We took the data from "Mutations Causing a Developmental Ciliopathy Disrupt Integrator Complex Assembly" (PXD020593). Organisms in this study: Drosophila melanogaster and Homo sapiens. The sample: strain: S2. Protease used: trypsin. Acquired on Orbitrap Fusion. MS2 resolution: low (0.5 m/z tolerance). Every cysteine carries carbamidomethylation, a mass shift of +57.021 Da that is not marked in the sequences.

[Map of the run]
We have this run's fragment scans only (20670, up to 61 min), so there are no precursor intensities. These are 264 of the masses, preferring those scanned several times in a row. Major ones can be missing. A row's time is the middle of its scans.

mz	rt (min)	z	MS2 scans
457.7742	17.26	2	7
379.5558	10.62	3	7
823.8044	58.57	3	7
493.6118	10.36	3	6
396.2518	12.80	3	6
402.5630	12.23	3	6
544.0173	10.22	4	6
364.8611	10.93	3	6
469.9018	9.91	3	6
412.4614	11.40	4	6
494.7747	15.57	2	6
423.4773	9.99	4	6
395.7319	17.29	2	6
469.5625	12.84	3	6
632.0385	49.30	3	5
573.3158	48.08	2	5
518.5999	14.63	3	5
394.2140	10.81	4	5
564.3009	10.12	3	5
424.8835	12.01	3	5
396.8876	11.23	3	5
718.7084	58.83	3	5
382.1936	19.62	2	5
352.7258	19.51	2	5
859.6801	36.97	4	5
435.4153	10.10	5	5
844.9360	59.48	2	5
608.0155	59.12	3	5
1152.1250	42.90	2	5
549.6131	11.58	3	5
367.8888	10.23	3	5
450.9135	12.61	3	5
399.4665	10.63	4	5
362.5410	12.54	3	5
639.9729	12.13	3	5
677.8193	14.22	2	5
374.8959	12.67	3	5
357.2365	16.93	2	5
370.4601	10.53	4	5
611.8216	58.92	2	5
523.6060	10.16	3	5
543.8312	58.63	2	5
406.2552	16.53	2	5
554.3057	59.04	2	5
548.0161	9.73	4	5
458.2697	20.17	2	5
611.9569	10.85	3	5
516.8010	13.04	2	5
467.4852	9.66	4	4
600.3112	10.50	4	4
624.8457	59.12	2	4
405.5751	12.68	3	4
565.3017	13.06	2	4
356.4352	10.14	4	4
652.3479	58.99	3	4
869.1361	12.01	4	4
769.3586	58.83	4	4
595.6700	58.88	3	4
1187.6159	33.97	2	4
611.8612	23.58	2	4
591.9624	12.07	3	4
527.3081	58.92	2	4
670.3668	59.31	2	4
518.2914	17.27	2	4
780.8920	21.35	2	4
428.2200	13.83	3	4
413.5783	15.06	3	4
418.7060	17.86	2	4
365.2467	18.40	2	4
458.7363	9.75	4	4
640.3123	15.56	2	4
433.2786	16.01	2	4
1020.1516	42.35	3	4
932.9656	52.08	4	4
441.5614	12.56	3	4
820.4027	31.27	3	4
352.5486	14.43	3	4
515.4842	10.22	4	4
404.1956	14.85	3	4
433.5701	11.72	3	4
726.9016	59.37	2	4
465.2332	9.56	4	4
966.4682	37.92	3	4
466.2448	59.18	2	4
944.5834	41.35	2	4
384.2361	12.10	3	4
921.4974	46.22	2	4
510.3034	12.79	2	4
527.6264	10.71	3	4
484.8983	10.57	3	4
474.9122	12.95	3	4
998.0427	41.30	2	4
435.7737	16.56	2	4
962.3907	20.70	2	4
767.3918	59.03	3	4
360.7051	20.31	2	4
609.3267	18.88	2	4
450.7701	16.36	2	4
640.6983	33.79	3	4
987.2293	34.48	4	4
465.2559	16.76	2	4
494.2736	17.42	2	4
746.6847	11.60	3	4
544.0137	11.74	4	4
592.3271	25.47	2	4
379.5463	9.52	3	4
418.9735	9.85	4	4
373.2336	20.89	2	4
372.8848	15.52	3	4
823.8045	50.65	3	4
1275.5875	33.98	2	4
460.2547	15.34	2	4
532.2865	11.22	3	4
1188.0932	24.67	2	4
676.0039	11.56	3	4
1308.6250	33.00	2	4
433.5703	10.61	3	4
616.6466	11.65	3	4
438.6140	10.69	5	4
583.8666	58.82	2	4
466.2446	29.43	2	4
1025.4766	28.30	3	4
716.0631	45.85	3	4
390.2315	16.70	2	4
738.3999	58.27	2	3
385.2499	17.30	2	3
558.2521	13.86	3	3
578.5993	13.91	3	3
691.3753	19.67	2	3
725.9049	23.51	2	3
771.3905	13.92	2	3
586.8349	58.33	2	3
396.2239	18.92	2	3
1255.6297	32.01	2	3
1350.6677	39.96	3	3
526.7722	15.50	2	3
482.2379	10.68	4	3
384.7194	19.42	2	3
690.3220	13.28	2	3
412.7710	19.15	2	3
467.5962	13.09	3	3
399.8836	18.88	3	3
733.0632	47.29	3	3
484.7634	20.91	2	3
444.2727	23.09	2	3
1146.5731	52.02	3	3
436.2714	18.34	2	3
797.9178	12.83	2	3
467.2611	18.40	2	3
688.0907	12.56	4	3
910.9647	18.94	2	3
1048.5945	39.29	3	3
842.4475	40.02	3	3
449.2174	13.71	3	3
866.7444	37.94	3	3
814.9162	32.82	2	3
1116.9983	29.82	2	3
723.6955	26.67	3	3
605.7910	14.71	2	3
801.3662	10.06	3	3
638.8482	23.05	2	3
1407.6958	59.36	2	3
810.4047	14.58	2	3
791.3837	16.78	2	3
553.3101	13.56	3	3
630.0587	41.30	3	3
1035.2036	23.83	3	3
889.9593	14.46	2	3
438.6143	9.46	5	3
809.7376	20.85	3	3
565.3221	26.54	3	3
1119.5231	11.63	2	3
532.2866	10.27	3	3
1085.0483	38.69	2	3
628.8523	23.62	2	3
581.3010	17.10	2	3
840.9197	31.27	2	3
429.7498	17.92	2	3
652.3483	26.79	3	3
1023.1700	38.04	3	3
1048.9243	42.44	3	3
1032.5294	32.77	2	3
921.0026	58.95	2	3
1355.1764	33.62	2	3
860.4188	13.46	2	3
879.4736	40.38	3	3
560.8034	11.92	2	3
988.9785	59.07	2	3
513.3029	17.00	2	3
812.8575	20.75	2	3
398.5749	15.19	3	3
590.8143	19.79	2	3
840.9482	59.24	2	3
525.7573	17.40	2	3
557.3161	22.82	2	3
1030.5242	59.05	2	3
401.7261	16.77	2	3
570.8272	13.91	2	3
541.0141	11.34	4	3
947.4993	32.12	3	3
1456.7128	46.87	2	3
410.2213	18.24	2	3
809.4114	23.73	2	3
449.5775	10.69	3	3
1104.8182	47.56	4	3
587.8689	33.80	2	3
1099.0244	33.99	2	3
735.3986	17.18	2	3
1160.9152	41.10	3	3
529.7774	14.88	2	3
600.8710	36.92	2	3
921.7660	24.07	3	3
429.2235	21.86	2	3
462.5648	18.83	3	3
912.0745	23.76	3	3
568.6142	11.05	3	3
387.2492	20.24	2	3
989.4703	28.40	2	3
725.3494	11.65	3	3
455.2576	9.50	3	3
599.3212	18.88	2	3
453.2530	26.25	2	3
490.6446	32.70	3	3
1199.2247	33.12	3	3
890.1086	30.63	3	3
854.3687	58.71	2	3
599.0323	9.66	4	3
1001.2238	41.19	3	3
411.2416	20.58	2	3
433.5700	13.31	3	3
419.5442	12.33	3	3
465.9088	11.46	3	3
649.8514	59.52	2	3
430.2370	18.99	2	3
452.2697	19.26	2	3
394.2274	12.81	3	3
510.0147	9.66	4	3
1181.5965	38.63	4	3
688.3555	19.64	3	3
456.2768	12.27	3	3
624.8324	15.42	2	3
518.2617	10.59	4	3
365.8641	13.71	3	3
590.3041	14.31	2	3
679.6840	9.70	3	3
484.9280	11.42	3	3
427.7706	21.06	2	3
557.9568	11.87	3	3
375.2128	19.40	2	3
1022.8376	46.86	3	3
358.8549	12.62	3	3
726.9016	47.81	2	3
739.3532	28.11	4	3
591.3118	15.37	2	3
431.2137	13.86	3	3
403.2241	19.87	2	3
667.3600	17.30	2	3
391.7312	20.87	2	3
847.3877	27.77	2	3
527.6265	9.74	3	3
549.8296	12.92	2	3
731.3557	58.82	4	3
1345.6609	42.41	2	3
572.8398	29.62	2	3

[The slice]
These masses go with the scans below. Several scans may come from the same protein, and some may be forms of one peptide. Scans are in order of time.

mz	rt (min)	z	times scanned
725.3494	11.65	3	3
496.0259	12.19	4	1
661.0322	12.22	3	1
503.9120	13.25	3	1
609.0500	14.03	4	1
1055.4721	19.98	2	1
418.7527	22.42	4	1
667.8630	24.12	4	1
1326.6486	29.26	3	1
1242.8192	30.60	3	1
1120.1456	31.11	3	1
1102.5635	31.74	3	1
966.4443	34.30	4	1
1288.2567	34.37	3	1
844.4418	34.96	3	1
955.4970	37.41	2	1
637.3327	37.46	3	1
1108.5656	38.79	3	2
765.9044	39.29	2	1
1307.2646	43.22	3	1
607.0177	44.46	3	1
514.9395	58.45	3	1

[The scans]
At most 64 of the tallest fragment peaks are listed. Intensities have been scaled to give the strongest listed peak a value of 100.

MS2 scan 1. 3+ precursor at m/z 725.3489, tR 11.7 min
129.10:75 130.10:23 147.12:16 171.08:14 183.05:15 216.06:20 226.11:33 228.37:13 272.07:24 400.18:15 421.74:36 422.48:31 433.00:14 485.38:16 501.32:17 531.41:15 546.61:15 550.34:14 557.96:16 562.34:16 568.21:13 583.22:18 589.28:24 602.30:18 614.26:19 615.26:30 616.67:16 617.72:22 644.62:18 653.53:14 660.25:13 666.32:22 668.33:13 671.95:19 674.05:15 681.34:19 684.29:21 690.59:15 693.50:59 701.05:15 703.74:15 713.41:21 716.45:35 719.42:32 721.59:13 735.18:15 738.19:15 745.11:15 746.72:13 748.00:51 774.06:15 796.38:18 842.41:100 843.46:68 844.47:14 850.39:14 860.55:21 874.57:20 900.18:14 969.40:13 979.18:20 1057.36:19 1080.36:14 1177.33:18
Annotated peaks: 272.07 -> y2 +PR; 400.18 -> y3 +K; 501.32 -> y4 +T; 842.41 -> y7 +PML; 421.74 -> y7++; 1057.36 -> y9 +NT; 874.57 -> y17++; 422.48 -> b9++; 900.18 -> b10 +G; 684.29 -> b7-NH3; 614.26 -> y5 or b6; 666.32 -> b14++ or y12++; 701.05 -> b7 or y13++; 843.46 -> y7 M+1
Peptide candidates:
1. SSNHTSSAAGSENTPMLTKPR isolated at M+1 - 90%
Source protein: Transcription initiation factor TFIID subunit 12 (Taf12, P49905)

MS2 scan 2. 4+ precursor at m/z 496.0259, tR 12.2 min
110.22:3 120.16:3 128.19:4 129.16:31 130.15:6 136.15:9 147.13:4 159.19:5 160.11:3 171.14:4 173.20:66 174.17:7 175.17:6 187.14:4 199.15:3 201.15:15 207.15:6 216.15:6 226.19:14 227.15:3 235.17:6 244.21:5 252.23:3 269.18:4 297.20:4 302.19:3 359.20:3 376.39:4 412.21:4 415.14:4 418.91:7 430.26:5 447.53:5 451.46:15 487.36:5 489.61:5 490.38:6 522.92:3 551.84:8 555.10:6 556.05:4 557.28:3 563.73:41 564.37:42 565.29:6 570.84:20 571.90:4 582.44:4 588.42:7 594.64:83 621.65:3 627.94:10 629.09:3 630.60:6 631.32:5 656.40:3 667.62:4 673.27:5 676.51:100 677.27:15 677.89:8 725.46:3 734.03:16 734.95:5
Annotated peaks: 673.27 -> y7; 563.73 -> y11++; 627.94 -> y12++ +K; 676.51 -> y13++ +P; 451.46 -> y13+++; 734.03 -> y14++ +D; 570.84 -> y17+++ +GSV; 594.64 -> y18+++ +A; 201.15 -> b2 +TV; 173.20 -> a2
Peptide candidates:
1. TVAGSVDPKPVTRPATTGAR - 99%
Source protein: Protein mini spindles (msps, Q9VEZ3)

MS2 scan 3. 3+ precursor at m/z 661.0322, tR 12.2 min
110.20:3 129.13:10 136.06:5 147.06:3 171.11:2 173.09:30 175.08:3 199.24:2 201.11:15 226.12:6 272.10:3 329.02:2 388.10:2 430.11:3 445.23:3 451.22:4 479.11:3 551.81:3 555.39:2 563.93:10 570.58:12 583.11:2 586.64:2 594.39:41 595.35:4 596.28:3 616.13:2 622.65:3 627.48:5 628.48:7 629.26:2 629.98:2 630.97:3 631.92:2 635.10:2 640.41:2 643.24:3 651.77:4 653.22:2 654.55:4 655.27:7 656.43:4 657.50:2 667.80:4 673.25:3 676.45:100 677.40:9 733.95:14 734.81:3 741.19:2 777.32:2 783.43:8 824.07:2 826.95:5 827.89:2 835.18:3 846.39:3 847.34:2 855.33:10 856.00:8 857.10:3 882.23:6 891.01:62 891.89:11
Same neutral mass as scan 2, at another charge and at about the same time. Shared peaks include scan 2's b2, y7, y11++, y13++, y14++ and y18+++.
Annotated peaks: 175.08 -> y1 +R; 673.25 -> y7; 563.93 -> y11++; 676.45 -> y13++ +PK; 733.95 -> y14++ +D; 783.43 -> y15++ +V; 826.95 -> y16++ +S; 891.01 -> y18++ +AG; 594.39 -> y18+++; 201.11 -> b2 +TV; 272.10 -> b3 +A; 173.09 -> a2; 855.33 -> b9 or y17++
Peptide candidates:
1. TVAGSVDPKPVTRPATTGAR - 99%
Source protein: Protein mini spindles (msps, Q9VEZ3)

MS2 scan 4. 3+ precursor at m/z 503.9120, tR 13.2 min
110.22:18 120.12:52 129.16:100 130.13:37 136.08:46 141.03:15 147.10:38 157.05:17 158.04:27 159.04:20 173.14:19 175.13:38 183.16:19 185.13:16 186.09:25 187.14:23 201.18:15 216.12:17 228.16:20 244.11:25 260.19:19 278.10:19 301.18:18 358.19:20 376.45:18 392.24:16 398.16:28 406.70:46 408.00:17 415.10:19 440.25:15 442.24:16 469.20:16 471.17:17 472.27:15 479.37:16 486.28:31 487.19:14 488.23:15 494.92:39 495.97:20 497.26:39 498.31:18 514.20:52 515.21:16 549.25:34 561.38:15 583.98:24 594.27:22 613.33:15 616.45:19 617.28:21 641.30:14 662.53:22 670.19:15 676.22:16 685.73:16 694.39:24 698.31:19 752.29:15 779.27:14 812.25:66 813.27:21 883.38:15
Annotated peaks: 175.13 -> y1 +R; 812.25 -> y7; 406.70 -> y7++; 549.25 -> y10++ +EGV; 186.09 -> b2 +NA; 157.05 -> y1-H2O; 244.11 -> y2-H2O; 158.04 -> a2 or y1-NH3; 698.31 -> b7 or y13++; 813.27 -> y7 M+1
Peptide candidates:
1. NALNEGVPMQGHSR - 99%
Source protein: Nuclear pore complex protein Nup205 (Nup205, Q8IQV9)

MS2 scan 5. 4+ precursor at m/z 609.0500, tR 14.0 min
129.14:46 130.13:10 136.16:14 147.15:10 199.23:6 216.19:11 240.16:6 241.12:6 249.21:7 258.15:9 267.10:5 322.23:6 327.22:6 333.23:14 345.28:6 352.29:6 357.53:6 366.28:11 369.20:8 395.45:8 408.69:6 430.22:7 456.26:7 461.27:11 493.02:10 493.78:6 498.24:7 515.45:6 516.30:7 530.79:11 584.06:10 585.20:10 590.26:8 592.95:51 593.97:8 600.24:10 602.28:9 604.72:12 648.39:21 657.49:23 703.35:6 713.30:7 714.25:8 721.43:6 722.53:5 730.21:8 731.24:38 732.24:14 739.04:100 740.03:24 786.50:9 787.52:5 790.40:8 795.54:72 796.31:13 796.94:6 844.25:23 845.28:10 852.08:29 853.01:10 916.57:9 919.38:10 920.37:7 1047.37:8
Annotated peaks: 147.15 -> y1 +K; 333.23 -> y3 +GE; 461.27 -> y4 +K; 590.26 -> y5 +E; 703.35 -> y6 +L; 352.29 -> y6++; 790.40 -> y7 +S; 919.38 -> y8 +E; 1047.37 -> y9 +Q; 592.95 -> y10++ +H; 657.49 -> y11++ +E; 739.04 -> y12++ +Y; 493.02 -> y12+++; 795.54 -> y13++ +I; 530.79 -> y13+++; 852.08 -> y14++ +L; 916.57 -> y15++ +E; 216.19 -> b2 +SK; 345.28 -> b3 +E; 602.28 -> b5 +EQ; 731.24 -> b6 +E; 366.28 -> b6++; 844.25 -> b7 +L; 129.14 -> y1-H2O; 258.15 -> y2-H2O; 786.50 -> y13-H2O++; 327.22 -> b3-H2O; 456.26 -> b4-H2O; 585.20 -> b5-NH3; 713.30 -> b6-H2O; 714.25 -> b6-NH3 or b18-H2O+++; 604.72 -> p-H2O++++; 136.16 -> Y immonium; 732.24 -> b6 M+1; 845.28 -> b7 M+1; 920.37 -> y8 M+1
Peptide candidates:
1. SKEEQELIYEHQESLEKGEK - 99%
Source protein: GEO12024p1 (Dmel\CG15019, Q9VZC8)

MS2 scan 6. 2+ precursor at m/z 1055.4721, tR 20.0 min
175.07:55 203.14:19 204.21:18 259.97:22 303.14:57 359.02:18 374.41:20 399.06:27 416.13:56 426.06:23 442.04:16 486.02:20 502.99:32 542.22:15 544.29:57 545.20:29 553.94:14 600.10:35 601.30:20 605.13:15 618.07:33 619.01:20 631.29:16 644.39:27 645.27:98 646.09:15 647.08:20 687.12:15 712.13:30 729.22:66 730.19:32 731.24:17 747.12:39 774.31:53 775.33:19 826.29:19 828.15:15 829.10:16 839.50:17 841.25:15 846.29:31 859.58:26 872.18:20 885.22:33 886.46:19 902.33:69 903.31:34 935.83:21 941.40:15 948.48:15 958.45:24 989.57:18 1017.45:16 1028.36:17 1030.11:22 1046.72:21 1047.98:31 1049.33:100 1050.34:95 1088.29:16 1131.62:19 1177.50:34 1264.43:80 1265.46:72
Annotated peaks: 175.07 -> y1 +R; 303.14 -> y2 +Q; 416.13 -> y3 +I; 544.29 -> y4 +Q; 645.27 -> y5 +T; 774.31 -> y6 +E; 902.33 -> y7 +Q; 1049.33 -> y8 +F; 1177.50 -> y9 +Q; 1264.43 -> y10 +S; 259.97 -> b3 +SDG; 502.99 -> b5 +DQ; 618.07 -> b6 +D; 747.12 -> b7 +E; 846.29 -> b8 +V; 399.06 -> y3-NH3; 486.02 -> b5-NH3; 600.10 -> b6-H2O; 729.22 -> b7-H2O; 828.15 -> b8-H2O; 829.10 -> b8-NH3; 646.09 -> y5 M+1; 730.19 -> b7-H2O M+1; 775.33 -> y6 M+1; 903.31 -> y7 M+1; 1265.46 -> y10 M+1
Peptide candidates:
1. SDGDQDEVSQFQETQIQR - 99%
Source protein: SWI/SNF-related matrix-associated actin-dependent regulator of chromatin subfamily A containing DEAD/H box 1 homolog (Etl1, Q9VL72)

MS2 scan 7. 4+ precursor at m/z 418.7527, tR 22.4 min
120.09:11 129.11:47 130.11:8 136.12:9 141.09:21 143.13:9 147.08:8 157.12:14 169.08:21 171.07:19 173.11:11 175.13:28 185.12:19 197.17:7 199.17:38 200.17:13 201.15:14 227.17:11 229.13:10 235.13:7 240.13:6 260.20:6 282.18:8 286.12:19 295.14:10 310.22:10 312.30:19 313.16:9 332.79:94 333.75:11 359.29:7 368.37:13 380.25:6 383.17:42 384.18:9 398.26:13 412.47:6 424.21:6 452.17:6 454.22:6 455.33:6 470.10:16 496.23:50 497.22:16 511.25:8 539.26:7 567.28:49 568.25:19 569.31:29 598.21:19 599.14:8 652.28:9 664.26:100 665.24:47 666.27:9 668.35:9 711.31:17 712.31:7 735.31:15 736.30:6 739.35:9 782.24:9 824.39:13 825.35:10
Annotated peaks: 175.13 -> y1 +R; 312.30 -> y2 +H; 383.17 -> y3 +A; 496.23 -> y4 +L; 567.28 -> y5 +A; 664.26 -> y6 +P; 332.79 -> y6++; 735.31 -> y7 +A; 368.37 -> y7++; 227.17 -> b2 +LI; 452.17 -> b4 +KP; 539.26 -> b5 +S; 652.28 -> b6 +I; 824.39 -> b8 +GD; 295.14 -> y2-NH3; 199.17 -> a2; 384.18 -> y3 M+1; 497.22 -> y4 M+1; 568.25 -> y5 M+1; 665.24 -> y6 M+1; 736.30 -> y7 M+1
Peptide candidates:
1. LIKPSIGDLAPALAHR - 99%
Source protein: Protein mini spindles (msps, Q9VEZ3)

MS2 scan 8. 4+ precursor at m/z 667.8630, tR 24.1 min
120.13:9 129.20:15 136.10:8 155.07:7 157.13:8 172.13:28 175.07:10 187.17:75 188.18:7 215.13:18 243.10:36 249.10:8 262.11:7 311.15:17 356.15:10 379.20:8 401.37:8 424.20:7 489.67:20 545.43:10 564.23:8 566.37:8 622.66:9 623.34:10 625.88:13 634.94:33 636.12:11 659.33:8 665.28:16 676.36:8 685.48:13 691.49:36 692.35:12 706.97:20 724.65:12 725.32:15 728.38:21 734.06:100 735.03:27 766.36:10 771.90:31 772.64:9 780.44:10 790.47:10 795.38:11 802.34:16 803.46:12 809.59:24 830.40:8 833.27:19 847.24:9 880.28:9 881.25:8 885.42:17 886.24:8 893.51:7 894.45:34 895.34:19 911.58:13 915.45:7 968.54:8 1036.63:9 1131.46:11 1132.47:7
Annotated peaks: 175.07 -> y1 +R; 401.37 -> y3 +LI; 564.23 -> y4 +Y; 665.28 -> y5 +T; 802.34 -> y6 +H; 915.45 -> y7 +L; 1131.46 -> y9 +SE; 566.37 -> y9++; 634.94 -> y10++ +H; 685.48 -> y11++ +T; 489.67 -> y12+++ +P; 790.47 -> y13++ +I; 911.58 -> y15++ +NQ; 1036.63 -> y17++ +HL; 691.49 -> y17+++; 771.90 -> y19+++ +LQ; 809.59 -> y20+++ +I; 833.27 -> y21+++ +A; 172.13 -> b2 +GN; 243.10 -> b3 +A; 356.15 -> b4 +I; 847.24 -> b8; 424.20 -> b8++; 545.43 -> b10++ +NQ; 676.36 -> y11-H2O++; 155.07 -> b2-NH3; 830.40 -> b8-NH3; 215.13 -> a3; 734.06 -> y12++ or y18+++; 136.10 -> Y immonium; 1132.47 -> y9 M+1
Peptide candidates:
1. GNAILQHLNQIPTHSELHTYLIR - 99%
Source protein: Protein mini spindles (msps, Q9VEZ3)

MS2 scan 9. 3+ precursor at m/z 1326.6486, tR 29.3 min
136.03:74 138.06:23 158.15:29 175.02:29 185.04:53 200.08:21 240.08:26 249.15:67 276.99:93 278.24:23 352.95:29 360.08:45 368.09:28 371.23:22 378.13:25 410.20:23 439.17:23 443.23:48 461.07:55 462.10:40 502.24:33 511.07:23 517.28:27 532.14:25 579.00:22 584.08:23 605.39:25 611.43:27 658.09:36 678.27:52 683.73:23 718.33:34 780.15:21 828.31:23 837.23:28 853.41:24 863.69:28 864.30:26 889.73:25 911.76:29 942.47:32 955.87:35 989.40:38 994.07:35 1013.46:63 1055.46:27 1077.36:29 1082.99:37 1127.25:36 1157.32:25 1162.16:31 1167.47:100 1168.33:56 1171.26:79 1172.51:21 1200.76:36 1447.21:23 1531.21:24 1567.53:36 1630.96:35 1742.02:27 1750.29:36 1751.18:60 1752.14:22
Annotated peaks: 175.02 -> y1 +R; 989.40 -> y9; 678.27 -> y12++ +NDH; 863.69 -> y16++; 955.87 -> y18++ +AI; 1171.26 -> y22++; 1531.21 -> y30++; 1630.96 -> y32++ +QA; 1750.29 -> y35++ +PAA; 1167.47 -> y35+++; 276.99 -> b2 +YL; 378.13 -> b3 +T; 240.08 -> b4++ +T; 718.33 -> b7 +PAA; 158.15 -> y1-NH3; 371.23 -> y3-H2O; 461.07 -> b4-H2O; 828.31 -> b8-H2O; 249.15 -> a2; 136.03 -> Y immonium
Peptide candidates:
1. YLTTPAAQAAVYAASSASSQQAISNAVNDHGPNNFATIR - 90%
Source protein: Serine/threonine-protein kinase Tao (Tao, Q0KHQ5)

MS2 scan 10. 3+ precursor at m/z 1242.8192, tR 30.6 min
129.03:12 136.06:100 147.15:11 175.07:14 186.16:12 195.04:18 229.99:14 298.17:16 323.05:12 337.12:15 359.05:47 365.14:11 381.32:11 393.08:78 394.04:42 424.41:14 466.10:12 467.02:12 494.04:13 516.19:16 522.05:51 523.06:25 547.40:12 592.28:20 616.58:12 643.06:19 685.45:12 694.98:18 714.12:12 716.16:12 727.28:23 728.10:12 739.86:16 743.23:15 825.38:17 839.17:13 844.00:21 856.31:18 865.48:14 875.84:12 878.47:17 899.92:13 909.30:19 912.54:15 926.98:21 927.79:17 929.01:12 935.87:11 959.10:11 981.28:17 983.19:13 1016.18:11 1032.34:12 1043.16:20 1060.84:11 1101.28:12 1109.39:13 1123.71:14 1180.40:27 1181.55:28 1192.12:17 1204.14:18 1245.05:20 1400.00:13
Annotated peaks: 175.07 -> y1 +R; 467.02 -> y3 +YE; 727.28 -> y5 +ME; 1180.40 -> y9; 1109.39 -> y18++; 899.92 -> y22+++; 1400.00 -> y23++ +T; 337.12 -> b2 +[+42.0106]-MY; 694.98 -> b6; 136.06 -> Y immonium; 728.10 -> y5 M+1
Peptide candidates:
1. [+42.0106]-MYGGDEYATNSDYYDDYAHTGDPQLDMEYER - 90%
Source protein: Eukaryotic translation initiation factor 3 subunit L (eIF3l, Q9VTU4)

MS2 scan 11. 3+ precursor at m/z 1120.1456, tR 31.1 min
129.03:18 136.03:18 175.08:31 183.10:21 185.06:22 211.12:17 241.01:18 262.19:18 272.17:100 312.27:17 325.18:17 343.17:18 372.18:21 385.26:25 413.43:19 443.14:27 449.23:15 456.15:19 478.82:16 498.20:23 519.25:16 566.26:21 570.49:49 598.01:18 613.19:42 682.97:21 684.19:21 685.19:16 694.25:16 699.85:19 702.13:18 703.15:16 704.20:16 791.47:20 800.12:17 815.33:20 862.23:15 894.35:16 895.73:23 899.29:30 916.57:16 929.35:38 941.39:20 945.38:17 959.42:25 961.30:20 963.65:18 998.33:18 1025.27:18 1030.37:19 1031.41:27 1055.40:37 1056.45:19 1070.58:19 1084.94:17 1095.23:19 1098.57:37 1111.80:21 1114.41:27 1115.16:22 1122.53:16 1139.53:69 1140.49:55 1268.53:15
Annotated peaks: 175.08 -> y1 +R; 272.17 -> y2 +P; 385.26 -> y3 +L; 498.20 -> y4 +L; 613.19 -> y5 +D; 684.19 -> y6 +A; 815.33 -> y7 +M; 929.35 -> y8 +N; 1139.53 -> y10 +PI; 570.49 -> y10++; 1268.53 -> y11 +E; 1122.53 -> y10-NH3; 443.14 -> b6-H2O; 702.13 -> b9-NH3; 1114.41 -> p-H2O+++; 1140.49 -> y10 M+1
Peptide candidates:
1. SSGGTAGNSPDNEDDDGGAAGEEEPINMADLLPR - 90%
Source protein: Protein mini spindles (msps, Q9VEZ3)

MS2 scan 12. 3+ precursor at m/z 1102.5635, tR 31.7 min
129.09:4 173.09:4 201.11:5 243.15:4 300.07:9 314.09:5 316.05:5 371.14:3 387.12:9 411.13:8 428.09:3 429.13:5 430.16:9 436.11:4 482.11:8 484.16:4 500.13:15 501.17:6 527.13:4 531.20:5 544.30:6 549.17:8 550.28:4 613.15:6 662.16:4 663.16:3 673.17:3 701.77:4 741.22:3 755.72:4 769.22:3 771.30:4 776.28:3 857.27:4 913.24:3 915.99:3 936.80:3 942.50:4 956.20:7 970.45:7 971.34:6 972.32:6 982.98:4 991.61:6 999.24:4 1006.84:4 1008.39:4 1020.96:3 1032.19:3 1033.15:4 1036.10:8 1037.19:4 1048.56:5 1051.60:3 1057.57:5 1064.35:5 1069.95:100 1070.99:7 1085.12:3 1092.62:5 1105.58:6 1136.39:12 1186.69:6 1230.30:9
Annotated peaks: 430.16 -> y4; 544.30 -> y5 +N; 970.45 -> y9; 1057.57 -> y10 +S; 1092.62 -> y20++; 1136.39 -> y21++ +S; 1230.30 -> y23++ +ST; 201.11 -> b2 +EA; 314.09 -> b3 +I; 429.13 -> b4 +D; 500.13 -> b5 +A; 613.15 -> b6 +I; 776.28 -> b7 +Y; 129.09 -> y1-H2O; 411.13 -> b4-H2O; 173.09 -> a2; 1036.10 -> y19++ or y29+++; 501.17 -> b5 M+1
Peptide candidates:
1. EAIDAIYASTSLEAQQESIVESLANKNPSVK - 99%
Source protein: a variant or close relative of Protein mini spindles (msps, Q9VEZ3)

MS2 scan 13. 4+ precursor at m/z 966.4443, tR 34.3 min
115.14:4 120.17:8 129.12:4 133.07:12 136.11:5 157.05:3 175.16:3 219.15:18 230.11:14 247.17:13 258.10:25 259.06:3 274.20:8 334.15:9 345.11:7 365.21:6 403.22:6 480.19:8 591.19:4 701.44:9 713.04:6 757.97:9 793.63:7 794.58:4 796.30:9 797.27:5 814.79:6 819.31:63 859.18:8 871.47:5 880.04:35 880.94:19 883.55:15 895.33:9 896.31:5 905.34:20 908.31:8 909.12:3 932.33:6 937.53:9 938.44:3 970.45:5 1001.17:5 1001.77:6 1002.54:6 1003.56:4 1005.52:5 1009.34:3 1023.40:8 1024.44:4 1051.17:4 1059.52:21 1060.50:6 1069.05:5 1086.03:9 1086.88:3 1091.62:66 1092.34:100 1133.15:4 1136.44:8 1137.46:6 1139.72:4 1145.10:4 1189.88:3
Annotated peaks: 175.16 -> y1 +R; 274.20 -> y2 +V; 403.22 -> y3 +E; 796.30 -> y6 +FMD; 895.33 -> y7 +V; 1023.40 -> y8 +Q; 1136.44 -> y9 +L; 880.04 -> y14++; 1051.17 -> y17++ +VKD; 908.31 -> y22+++; 1059.52 -> y27+++; 1091.62 -> y28+++ +P; 247.17 -> b2 +FV; 334.15 -> b3 +S; 591.19 -> b5 +PC; 157.05 -> y1-H2O; 1005.52 -> y8-H2O; 230.11 -> b2-NH3; 1092.34 -> b20-H2O++; 219.15 -> a2; 701.44 -> y11++ or y17+++; 937.53 -> y15++ or b9-H2O; 120.17 -> F immonium; 136.11 -> Y immonium; 797.27 -> y6 M+1; 896.31 -> y7 M+1; 1024.44 -> y8 M+1; 1137.46 -> y9 M+1
Peptide candidates:
1. FVSPCPPAVDAPMDDYVKDPMEHQLQVFMDEVR - 99%
Source protein: Eukaryotic translation initiation factor 3 subunit L (eIF3l, Q9VTU4)

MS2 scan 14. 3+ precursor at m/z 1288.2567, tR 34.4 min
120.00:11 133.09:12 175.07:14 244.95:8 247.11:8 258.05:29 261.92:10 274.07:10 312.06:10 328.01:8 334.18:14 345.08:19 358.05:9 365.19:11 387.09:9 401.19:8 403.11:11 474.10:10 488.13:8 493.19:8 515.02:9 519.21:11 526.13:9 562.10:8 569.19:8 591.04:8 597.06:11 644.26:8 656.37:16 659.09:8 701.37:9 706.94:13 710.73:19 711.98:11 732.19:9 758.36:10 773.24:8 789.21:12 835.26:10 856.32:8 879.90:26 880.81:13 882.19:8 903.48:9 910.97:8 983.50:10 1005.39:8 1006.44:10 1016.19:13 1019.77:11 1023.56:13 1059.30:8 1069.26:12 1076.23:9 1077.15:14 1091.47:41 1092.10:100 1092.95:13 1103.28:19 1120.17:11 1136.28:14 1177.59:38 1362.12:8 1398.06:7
The same neutral mass as scan 13, at another charge and at about the same time. Recurring here: that scan's b5, y1, y2, y3, y8, y14++, y27+++ and y28+++.
Annotated peaks: 175.07 -> y1 +R; 274.07 -> y2 +V; 403.11 -> y3 +E; 1023.56 -> y8; 879.90 -> y14++; 1059.30 -> y27+++; 1091.47 -> y28+++ +P; 1177.59 -> y30+++ +PC; 247.11 -> b2 +FV; 334.18 -> b3 +S; 591.04 -> b5 +PC; 856.32 -> b8 +PPA; 882.19 -> b16++; 1005.39 -> y8-H2O; 1006.44 -> y8-NH3; 701.37 -> y11++ or y17+++; 120.00 -> F immonium
Peptide candidates:
1. FVSPCPPAVDAPMDDYVKDPMEHQLQVFMDEVR - 90%
Source protein: Eukaryotic translation initiation factor 3 subunit L (eIF3l, Q9VTU4)

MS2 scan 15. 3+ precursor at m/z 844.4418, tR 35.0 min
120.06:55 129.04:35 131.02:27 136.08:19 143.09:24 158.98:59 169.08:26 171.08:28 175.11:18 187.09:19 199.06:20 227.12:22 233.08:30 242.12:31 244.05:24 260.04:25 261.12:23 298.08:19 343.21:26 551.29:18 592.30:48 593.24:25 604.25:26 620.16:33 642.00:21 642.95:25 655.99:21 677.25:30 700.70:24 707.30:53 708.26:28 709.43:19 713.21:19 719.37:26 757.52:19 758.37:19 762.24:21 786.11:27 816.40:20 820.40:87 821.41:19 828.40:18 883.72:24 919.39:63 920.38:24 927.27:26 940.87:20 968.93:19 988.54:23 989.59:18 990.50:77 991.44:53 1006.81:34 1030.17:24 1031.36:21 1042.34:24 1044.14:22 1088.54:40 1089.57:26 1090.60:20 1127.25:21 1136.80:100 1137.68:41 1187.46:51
Annotated peaks: 175.11 -> y1 +R; 620.16 -> y5; 707.30 -> y6 +S; 820.40 -> y7 +I; 919.39 -> y8 +V; 990.50 -> y9 +A; 1089.57 -> y10 +V; 883.72 -> y16++; 940.87 -> y17++ +D; 1006.81 -> y18++ +M; 1088.54 -> y19++ +Y; 1136.80 -> y20++ +P; 1187.46 -> y21++ +T; 158.98 -> b2 +SA; 260.04 -> b3 +T; 242.12 -> b3-H2O; 131.02 -> a2; 120.06 -> F immonium; 136.08 -> Y immonium; 708.26 -> y6 M+1; 821.41 -> y7 M+1; 920.38 -> y8 M+1; 991.44 -> y9 M+1; 1090.60 -> y10 M+1
Peptide candidates:
1. SATPYMDLGHLQQVAVISNLFAR - 99%
Source protein: Nuclear pore complex protein Nup205 (Nup205, Q8IQV9)

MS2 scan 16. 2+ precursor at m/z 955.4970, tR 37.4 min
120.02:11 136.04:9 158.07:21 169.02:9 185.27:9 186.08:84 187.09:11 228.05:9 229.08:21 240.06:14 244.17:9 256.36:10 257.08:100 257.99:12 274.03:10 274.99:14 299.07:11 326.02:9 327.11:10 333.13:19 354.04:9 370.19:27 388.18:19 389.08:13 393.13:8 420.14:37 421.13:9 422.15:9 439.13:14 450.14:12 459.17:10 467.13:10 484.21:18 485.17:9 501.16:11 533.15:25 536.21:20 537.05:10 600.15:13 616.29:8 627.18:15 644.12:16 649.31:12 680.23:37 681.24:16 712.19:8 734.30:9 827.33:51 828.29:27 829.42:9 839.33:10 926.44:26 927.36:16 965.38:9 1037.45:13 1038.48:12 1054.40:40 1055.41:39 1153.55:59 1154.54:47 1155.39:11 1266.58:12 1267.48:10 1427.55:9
Annotated peaks: 333.13 -> y3 +GEK; 420.14 -> y4 +S; 533.15 -> y5 +L; 680.23 -> y6 +F; 827.33 -> y7 +F; 926.44 -> y8 +V; 1054.40 -> y9 +Q; 1153.55 -> y10 +V; 1266.58 -> y11 +I; 186.08 -> b2 +NA; 257.08 -> b3 +A; 370.19 -> b4 +L; 484.21 -> b5 +N; 644.12 -> b6 +C; 1037.45 -> y9-NH3; 169.02 -> b2-NH3; 240.06 -> b3-NH3; 467.13 -> b5-NH3; 627.18 -> b6-NH3; 839.33 -> b8-NH3; 158.07 -> a2; 229.08 -> a3; 616.29 -> a6; 120.02 -> F immonium; 421.13 -> y4 M+1; 681.24 -> y6 M+1; 828.29 -> y7 M+1; 927.36 -> y8 M+1; 1154.54 -> y10 M+1; 1267.48 -> y11 M+1
Peptide candidates:
1. NAALNCIVQVFFLSGEK - 99%
Source protein: Protein mini spindles (msps, Q9VEZ3)

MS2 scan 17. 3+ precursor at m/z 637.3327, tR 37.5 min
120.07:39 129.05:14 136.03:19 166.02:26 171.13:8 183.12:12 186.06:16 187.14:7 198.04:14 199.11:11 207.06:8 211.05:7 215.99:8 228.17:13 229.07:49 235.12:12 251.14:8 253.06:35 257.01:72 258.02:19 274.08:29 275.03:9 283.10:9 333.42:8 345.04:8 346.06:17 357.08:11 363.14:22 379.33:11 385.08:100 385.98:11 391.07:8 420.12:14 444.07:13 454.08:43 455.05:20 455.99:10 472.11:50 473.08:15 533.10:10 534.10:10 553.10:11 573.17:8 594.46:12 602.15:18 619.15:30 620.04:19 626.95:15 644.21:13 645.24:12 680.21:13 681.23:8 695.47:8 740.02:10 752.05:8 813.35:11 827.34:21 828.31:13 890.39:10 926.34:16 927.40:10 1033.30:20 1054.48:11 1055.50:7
Same neutral mass as scan 16, in a different charge state and at about the same time. Shared peaks include scan 16's b2, b3, b6, y4, y6, y7, y8 and y9.
Annotated peaks: 420.12 -> y4; 211.05 -> y4++; 680.21 -> y6 +FL; 827.34 -> y7 +F; 926.34 -> y8 +V; 1054.48 -> y9 +Q; 186.06 -> b2 +NA; 257.01 -> b3 +A; 644.21 -> b6 +LNC; 229.07 -> a3; 129.05 -> y1-H2O or b3++; 533.10 -> y5 or b10-H2O++; 120.07 -> F immonium; 828.31 -> y7 M+1; 927.40 -> y8 M+1; 1055.50 -> y9 M+1
Peptide candidates:
1. NAALNCIVQVFFLSGEK - 99%
Source protein: Protein mini spindles (msps, Q9VEZ3)

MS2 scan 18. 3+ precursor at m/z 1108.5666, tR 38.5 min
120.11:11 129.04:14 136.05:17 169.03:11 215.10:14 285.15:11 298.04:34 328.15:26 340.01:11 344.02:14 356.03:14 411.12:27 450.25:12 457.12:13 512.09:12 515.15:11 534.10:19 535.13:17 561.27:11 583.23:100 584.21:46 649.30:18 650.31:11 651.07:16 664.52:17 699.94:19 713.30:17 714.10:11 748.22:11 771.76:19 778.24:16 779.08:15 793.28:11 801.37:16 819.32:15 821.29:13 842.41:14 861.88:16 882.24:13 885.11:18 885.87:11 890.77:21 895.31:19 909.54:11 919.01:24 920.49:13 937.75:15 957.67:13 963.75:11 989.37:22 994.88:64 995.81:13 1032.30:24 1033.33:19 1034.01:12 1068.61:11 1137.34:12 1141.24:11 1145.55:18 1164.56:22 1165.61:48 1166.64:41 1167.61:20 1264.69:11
Annotated peaks: 534.10 -> y4; 649.30 -> y5 +D; 748.22 -> y6 +V; 1032.30 -> y9 +NGL; 1145.55 -> y10 +L; 778.24 -> y14++; 919.01 -> y24+++; 344.02 -> b3 +EIT; 771.76 -> b13++; 885.11 -> b15++ +IL; 129.04 -> y1-H2O; 819.32 -> b14-H2O++; 215.10 -> a2
Peptide candidates:
1. EITPEELQEKSEEILPAEILNGLVDSNWK - 90%
Source protein: Protein mini spindles (msps, Q9VEZ3)

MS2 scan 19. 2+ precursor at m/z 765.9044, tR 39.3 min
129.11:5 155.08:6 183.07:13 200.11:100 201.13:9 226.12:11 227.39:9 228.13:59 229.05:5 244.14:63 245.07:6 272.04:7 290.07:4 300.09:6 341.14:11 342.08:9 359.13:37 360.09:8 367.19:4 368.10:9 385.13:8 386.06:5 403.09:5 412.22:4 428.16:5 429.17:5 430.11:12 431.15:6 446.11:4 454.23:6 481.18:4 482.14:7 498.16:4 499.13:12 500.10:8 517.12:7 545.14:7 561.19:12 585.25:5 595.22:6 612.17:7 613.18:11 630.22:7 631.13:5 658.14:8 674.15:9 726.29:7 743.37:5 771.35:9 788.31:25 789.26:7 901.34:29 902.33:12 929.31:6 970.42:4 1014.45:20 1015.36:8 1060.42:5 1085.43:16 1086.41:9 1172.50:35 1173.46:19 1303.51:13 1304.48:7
Annotated peaks: 244.14 -> y2 +PK; 359.13 -> y3 +D; 430.11 -> y4 +A; 561.19 -> y5 +M; 674.15 -> y6 +L; 788.31 -> y7 +N; 901.34 -> y8 +L; 1014.45 -> y9 +L; 1085.43 -> y10 +A; 1172.50 -> y11 +S; 1303.51 -> y12 +M; 228.13 -> b2 +NL; 446.11 -> b4 +MS; 517.12 -> b5 +A; 630.22 -> b6 +L; 743.37 -> b7 +L; 970.42 -> b9 +NL; 226.12 -> y2-H2O; 412.22 -> y4-H2O; 771.35 -> y7-NH3; 428.16 -> b4-H2O; 499.13 -> b5-H2O; 612.17 -> b6-H2O; 613.18 -> b6-NH3; 726.29 -> b7-NH3; 200.11 -> a2; 341.14 -> b3-H2O or y3-H2O; 360.09 -> y3 M+1; 789.26 -> y7 M+1; 902.33 -> y8 M+1; 1015.36 -> y9 M+1; 1086.41 -> y10 M+1; 1173.46 -> y11 M+1; 1304.48 -> y12 M+1
Peptide candidates:
1. NLMSALLNLMADPK - 99%
Source protein: Protein mini spindles (msps, Q9VEZ3)

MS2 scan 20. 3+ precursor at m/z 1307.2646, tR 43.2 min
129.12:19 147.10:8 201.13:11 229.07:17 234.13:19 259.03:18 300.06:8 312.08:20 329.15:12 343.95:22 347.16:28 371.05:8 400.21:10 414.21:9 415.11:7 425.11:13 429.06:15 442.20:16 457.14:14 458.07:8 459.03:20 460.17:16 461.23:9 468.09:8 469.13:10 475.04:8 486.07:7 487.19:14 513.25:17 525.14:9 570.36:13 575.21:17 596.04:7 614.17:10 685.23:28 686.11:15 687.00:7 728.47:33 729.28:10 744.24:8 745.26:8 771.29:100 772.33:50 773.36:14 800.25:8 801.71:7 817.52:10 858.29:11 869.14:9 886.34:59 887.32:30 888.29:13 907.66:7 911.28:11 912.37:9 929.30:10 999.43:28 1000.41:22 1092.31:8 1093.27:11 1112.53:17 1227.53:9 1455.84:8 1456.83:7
Annotated peaks: 147.10 -> y1 +K; 234.13 -> y2 +S; 347.16 -> y3 +L; 460.17 -> y4 +I; 575.21 -> y5 +D; 771.29 -> y7 +PV; 886.34 -> y8 +D; 999.43 -> y9 +L; 1112.53 -> y10 +L; 1227.53 -> y11 +D; 1455.84 -> y13 +PM; 728.47 -> y13++; 300.06 -> b3 +IAD; 371.05 -> b4 +A; 513.25 -> b6 +AA; 614.17 -> b7 +T; 858.29 -> b9 +ED; 929.30 -> b10 +A; 1092.31 -> b11 +Y; 329.15 -> y3-H2O; 596.04 -> b7-H2O; 911.28 -> b10-H2O; 442.20 -> b5 or y4-H2O; 772.33 -> y7 M+1; 887.32 -> y8 M+1; 912.37 -> b10-H2O M+1; 1000.41 -> y9 M+1; 1456.83 -> y13 M+1
Peptide candidates:
1. IADAAATEDAYNEDDGEAGVEEIDPMDLLDPVDILSK - 98%
Source protein: Protein mini spindles (msps, Q9VEZ3)

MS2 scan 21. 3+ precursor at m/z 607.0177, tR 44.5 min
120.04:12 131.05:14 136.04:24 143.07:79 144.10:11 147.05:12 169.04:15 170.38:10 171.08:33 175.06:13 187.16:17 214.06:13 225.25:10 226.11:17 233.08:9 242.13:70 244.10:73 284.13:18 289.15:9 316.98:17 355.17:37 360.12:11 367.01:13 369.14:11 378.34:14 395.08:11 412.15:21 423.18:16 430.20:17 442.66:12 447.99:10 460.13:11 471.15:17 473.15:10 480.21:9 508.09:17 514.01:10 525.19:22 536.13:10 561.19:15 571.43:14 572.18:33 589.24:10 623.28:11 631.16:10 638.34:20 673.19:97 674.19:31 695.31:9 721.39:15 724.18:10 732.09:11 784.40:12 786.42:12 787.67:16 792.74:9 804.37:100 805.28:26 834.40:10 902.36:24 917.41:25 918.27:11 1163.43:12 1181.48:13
Annotated peaks: 147.05 -> y1 +K; 244.10 -> y2 +P; 471.15 -> y4 +NL; 572.18 -> y5 +T; 673.19 -> y6 +T; 804.37 -> y7 +M; 917.41 -> y8 +L; 1181.48 -> y10 +YT; 171.08 -> b2 +GI; 284.13 -> b3 +L; 412.15 -> b4 +Q; 525.19 -> b5 +L; 638.34 -> b6 +L; 902.36 -> b8 +YT; 732.09 -> b13++; 784.40 -> b7-NH3; 442.66 -> b8-H2O++; 143.07 -> a2; 136.04 -> Y immonium; 674.19 -> y6 M+1; 805.28 -> y7 M+1; 918.27 -> y8 M+1
Peptide candidates:
1. GILQLLYTLMTTNLPK - 99%
Source protein: Nuclear pore complex protein Nup205 (Nup205, Q8IQV9)

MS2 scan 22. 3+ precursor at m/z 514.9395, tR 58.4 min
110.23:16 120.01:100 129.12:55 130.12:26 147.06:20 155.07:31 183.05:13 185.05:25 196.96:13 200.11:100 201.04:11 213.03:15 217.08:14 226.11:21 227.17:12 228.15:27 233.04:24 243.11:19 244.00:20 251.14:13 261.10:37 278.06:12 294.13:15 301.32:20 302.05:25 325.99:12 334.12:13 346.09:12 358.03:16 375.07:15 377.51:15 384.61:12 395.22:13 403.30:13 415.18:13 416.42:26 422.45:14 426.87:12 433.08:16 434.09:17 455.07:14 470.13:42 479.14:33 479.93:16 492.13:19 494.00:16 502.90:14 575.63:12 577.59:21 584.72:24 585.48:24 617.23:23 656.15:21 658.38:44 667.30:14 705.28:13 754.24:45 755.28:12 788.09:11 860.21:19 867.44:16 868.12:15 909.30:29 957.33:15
Annotated peaks: 147.06 -> y1 +K; 261.10 -> y2 +N; 433.08 -> y4 +GD; 217.08 -> y4++; 617.23 -> y6 +AL; 754.24 -> y7 +H; 867.44 -> y8 +L; 658.38 -> y12++; 228.15 -> b2 +NL; 375.07 -> b3 +F; 395.22 -> b7++; 129.12 -> y1-H2O; 243.11 -> y2-H2O; 415.18 -> y4-H2O; 200.11 -> a2; 584.72 -> y11++ or b11++; 120.01 -> F immonium; 755.28 -> y7 M+1
Peptide candidates:
1. NLFPGFLHALGDNK - 99%
Source protein: Protein mini spindles (msps, Q9VEZ3)

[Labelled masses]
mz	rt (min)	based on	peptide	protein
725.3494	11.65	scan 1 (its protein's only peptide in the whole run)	SSNHTSSAAGSENTPMLTKPR isolated at M+1	Taf12 (rests on one peptide)
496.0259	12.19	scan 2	TVAGSVDPKPVTRPATTGAR	msps
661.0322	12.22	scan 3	TVAGSVDPKPVTRPATTGAR	msps
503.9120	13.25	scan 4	NALNEGVPMQGHSR	Nup205
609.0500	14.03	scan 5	SKEEQELIYEHQESLEKGEK	GEO12024p1 (Q9VZC8)
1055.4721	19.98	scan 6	SDGDQDEVSQFQETQIQR	Etl1
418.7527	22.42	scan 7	LIKPSIGDLAPALAHR	msps
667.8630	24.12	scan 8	GNAILQHLNQIPTHSELHTYLIR	msps
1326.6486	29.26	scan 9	YLTTPAAQAAVYAASSASSQQAISNAVNDHGPNNFATIR	Tao
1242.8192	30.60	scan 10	[+42.0106]-MYGGDEYATNSDYYDDYAHTGDPQLDMEYER	eIF3l
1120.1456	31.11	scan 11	SSGGTAGNSPDNEDDDGGAAGEEEPINMADLLPR	msps
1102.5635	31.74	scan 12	EAIDAIYASTSLEAQQESIVESLANKNPSVK	a variant or close relative of msps
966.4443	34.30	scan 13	FVSPCPPAVDAPMDDYVKDPMEHQLQVFMDEVR	eIF3l
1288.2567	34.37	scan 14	FVSPCPPAVDAPMDDYVKDPMEHQLQVFMDEVR	eIF3l
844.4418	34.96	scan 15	SATPYMDLGHLQQVAVISNLFAR	Nup205
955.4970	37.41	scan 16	NAALNCIVQVFFLSGEK	msps
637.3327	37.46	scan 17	NAALNCIVQVFFLSGEK	msps
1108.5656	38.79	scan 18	EITPEELQEKSEEILPAEILNGLVDSNWK	msps
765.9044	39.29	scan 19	NLMSALLNLMADPK	msps
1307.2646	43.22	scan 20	IADAAATEDAYNEDDGEAGVEEIDPMDLLDPVDILSK	msps
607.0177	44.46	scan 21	GILQLLYTLMTTNLPK	Nup205
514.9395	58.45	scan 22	NLFPGFLHALGDNK	msps

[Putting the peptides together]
- Scans 2, 3, 7, 8, 11, 12, 16, 17, 18, 19, 20 and 22: 10 peptides of Protein mini spindles (msps, Q9VEZ3) or of its close relatives.
- Scans 4, 15 and 21: 3 peptides of Nuclear pore complex protein Nup205 (Nup205, Q8IQV9). These scans cover residues 86-99, 715-730 and 1772-1794 of its 2090 residues.
- Scans 10, 13 and 14: 2 peptides of Eukaryotic translation initiation factor 3 subunit L (eIF3l, Q9VTU4). These scans cover residues 1-31 and 392-424 of its 539 residues.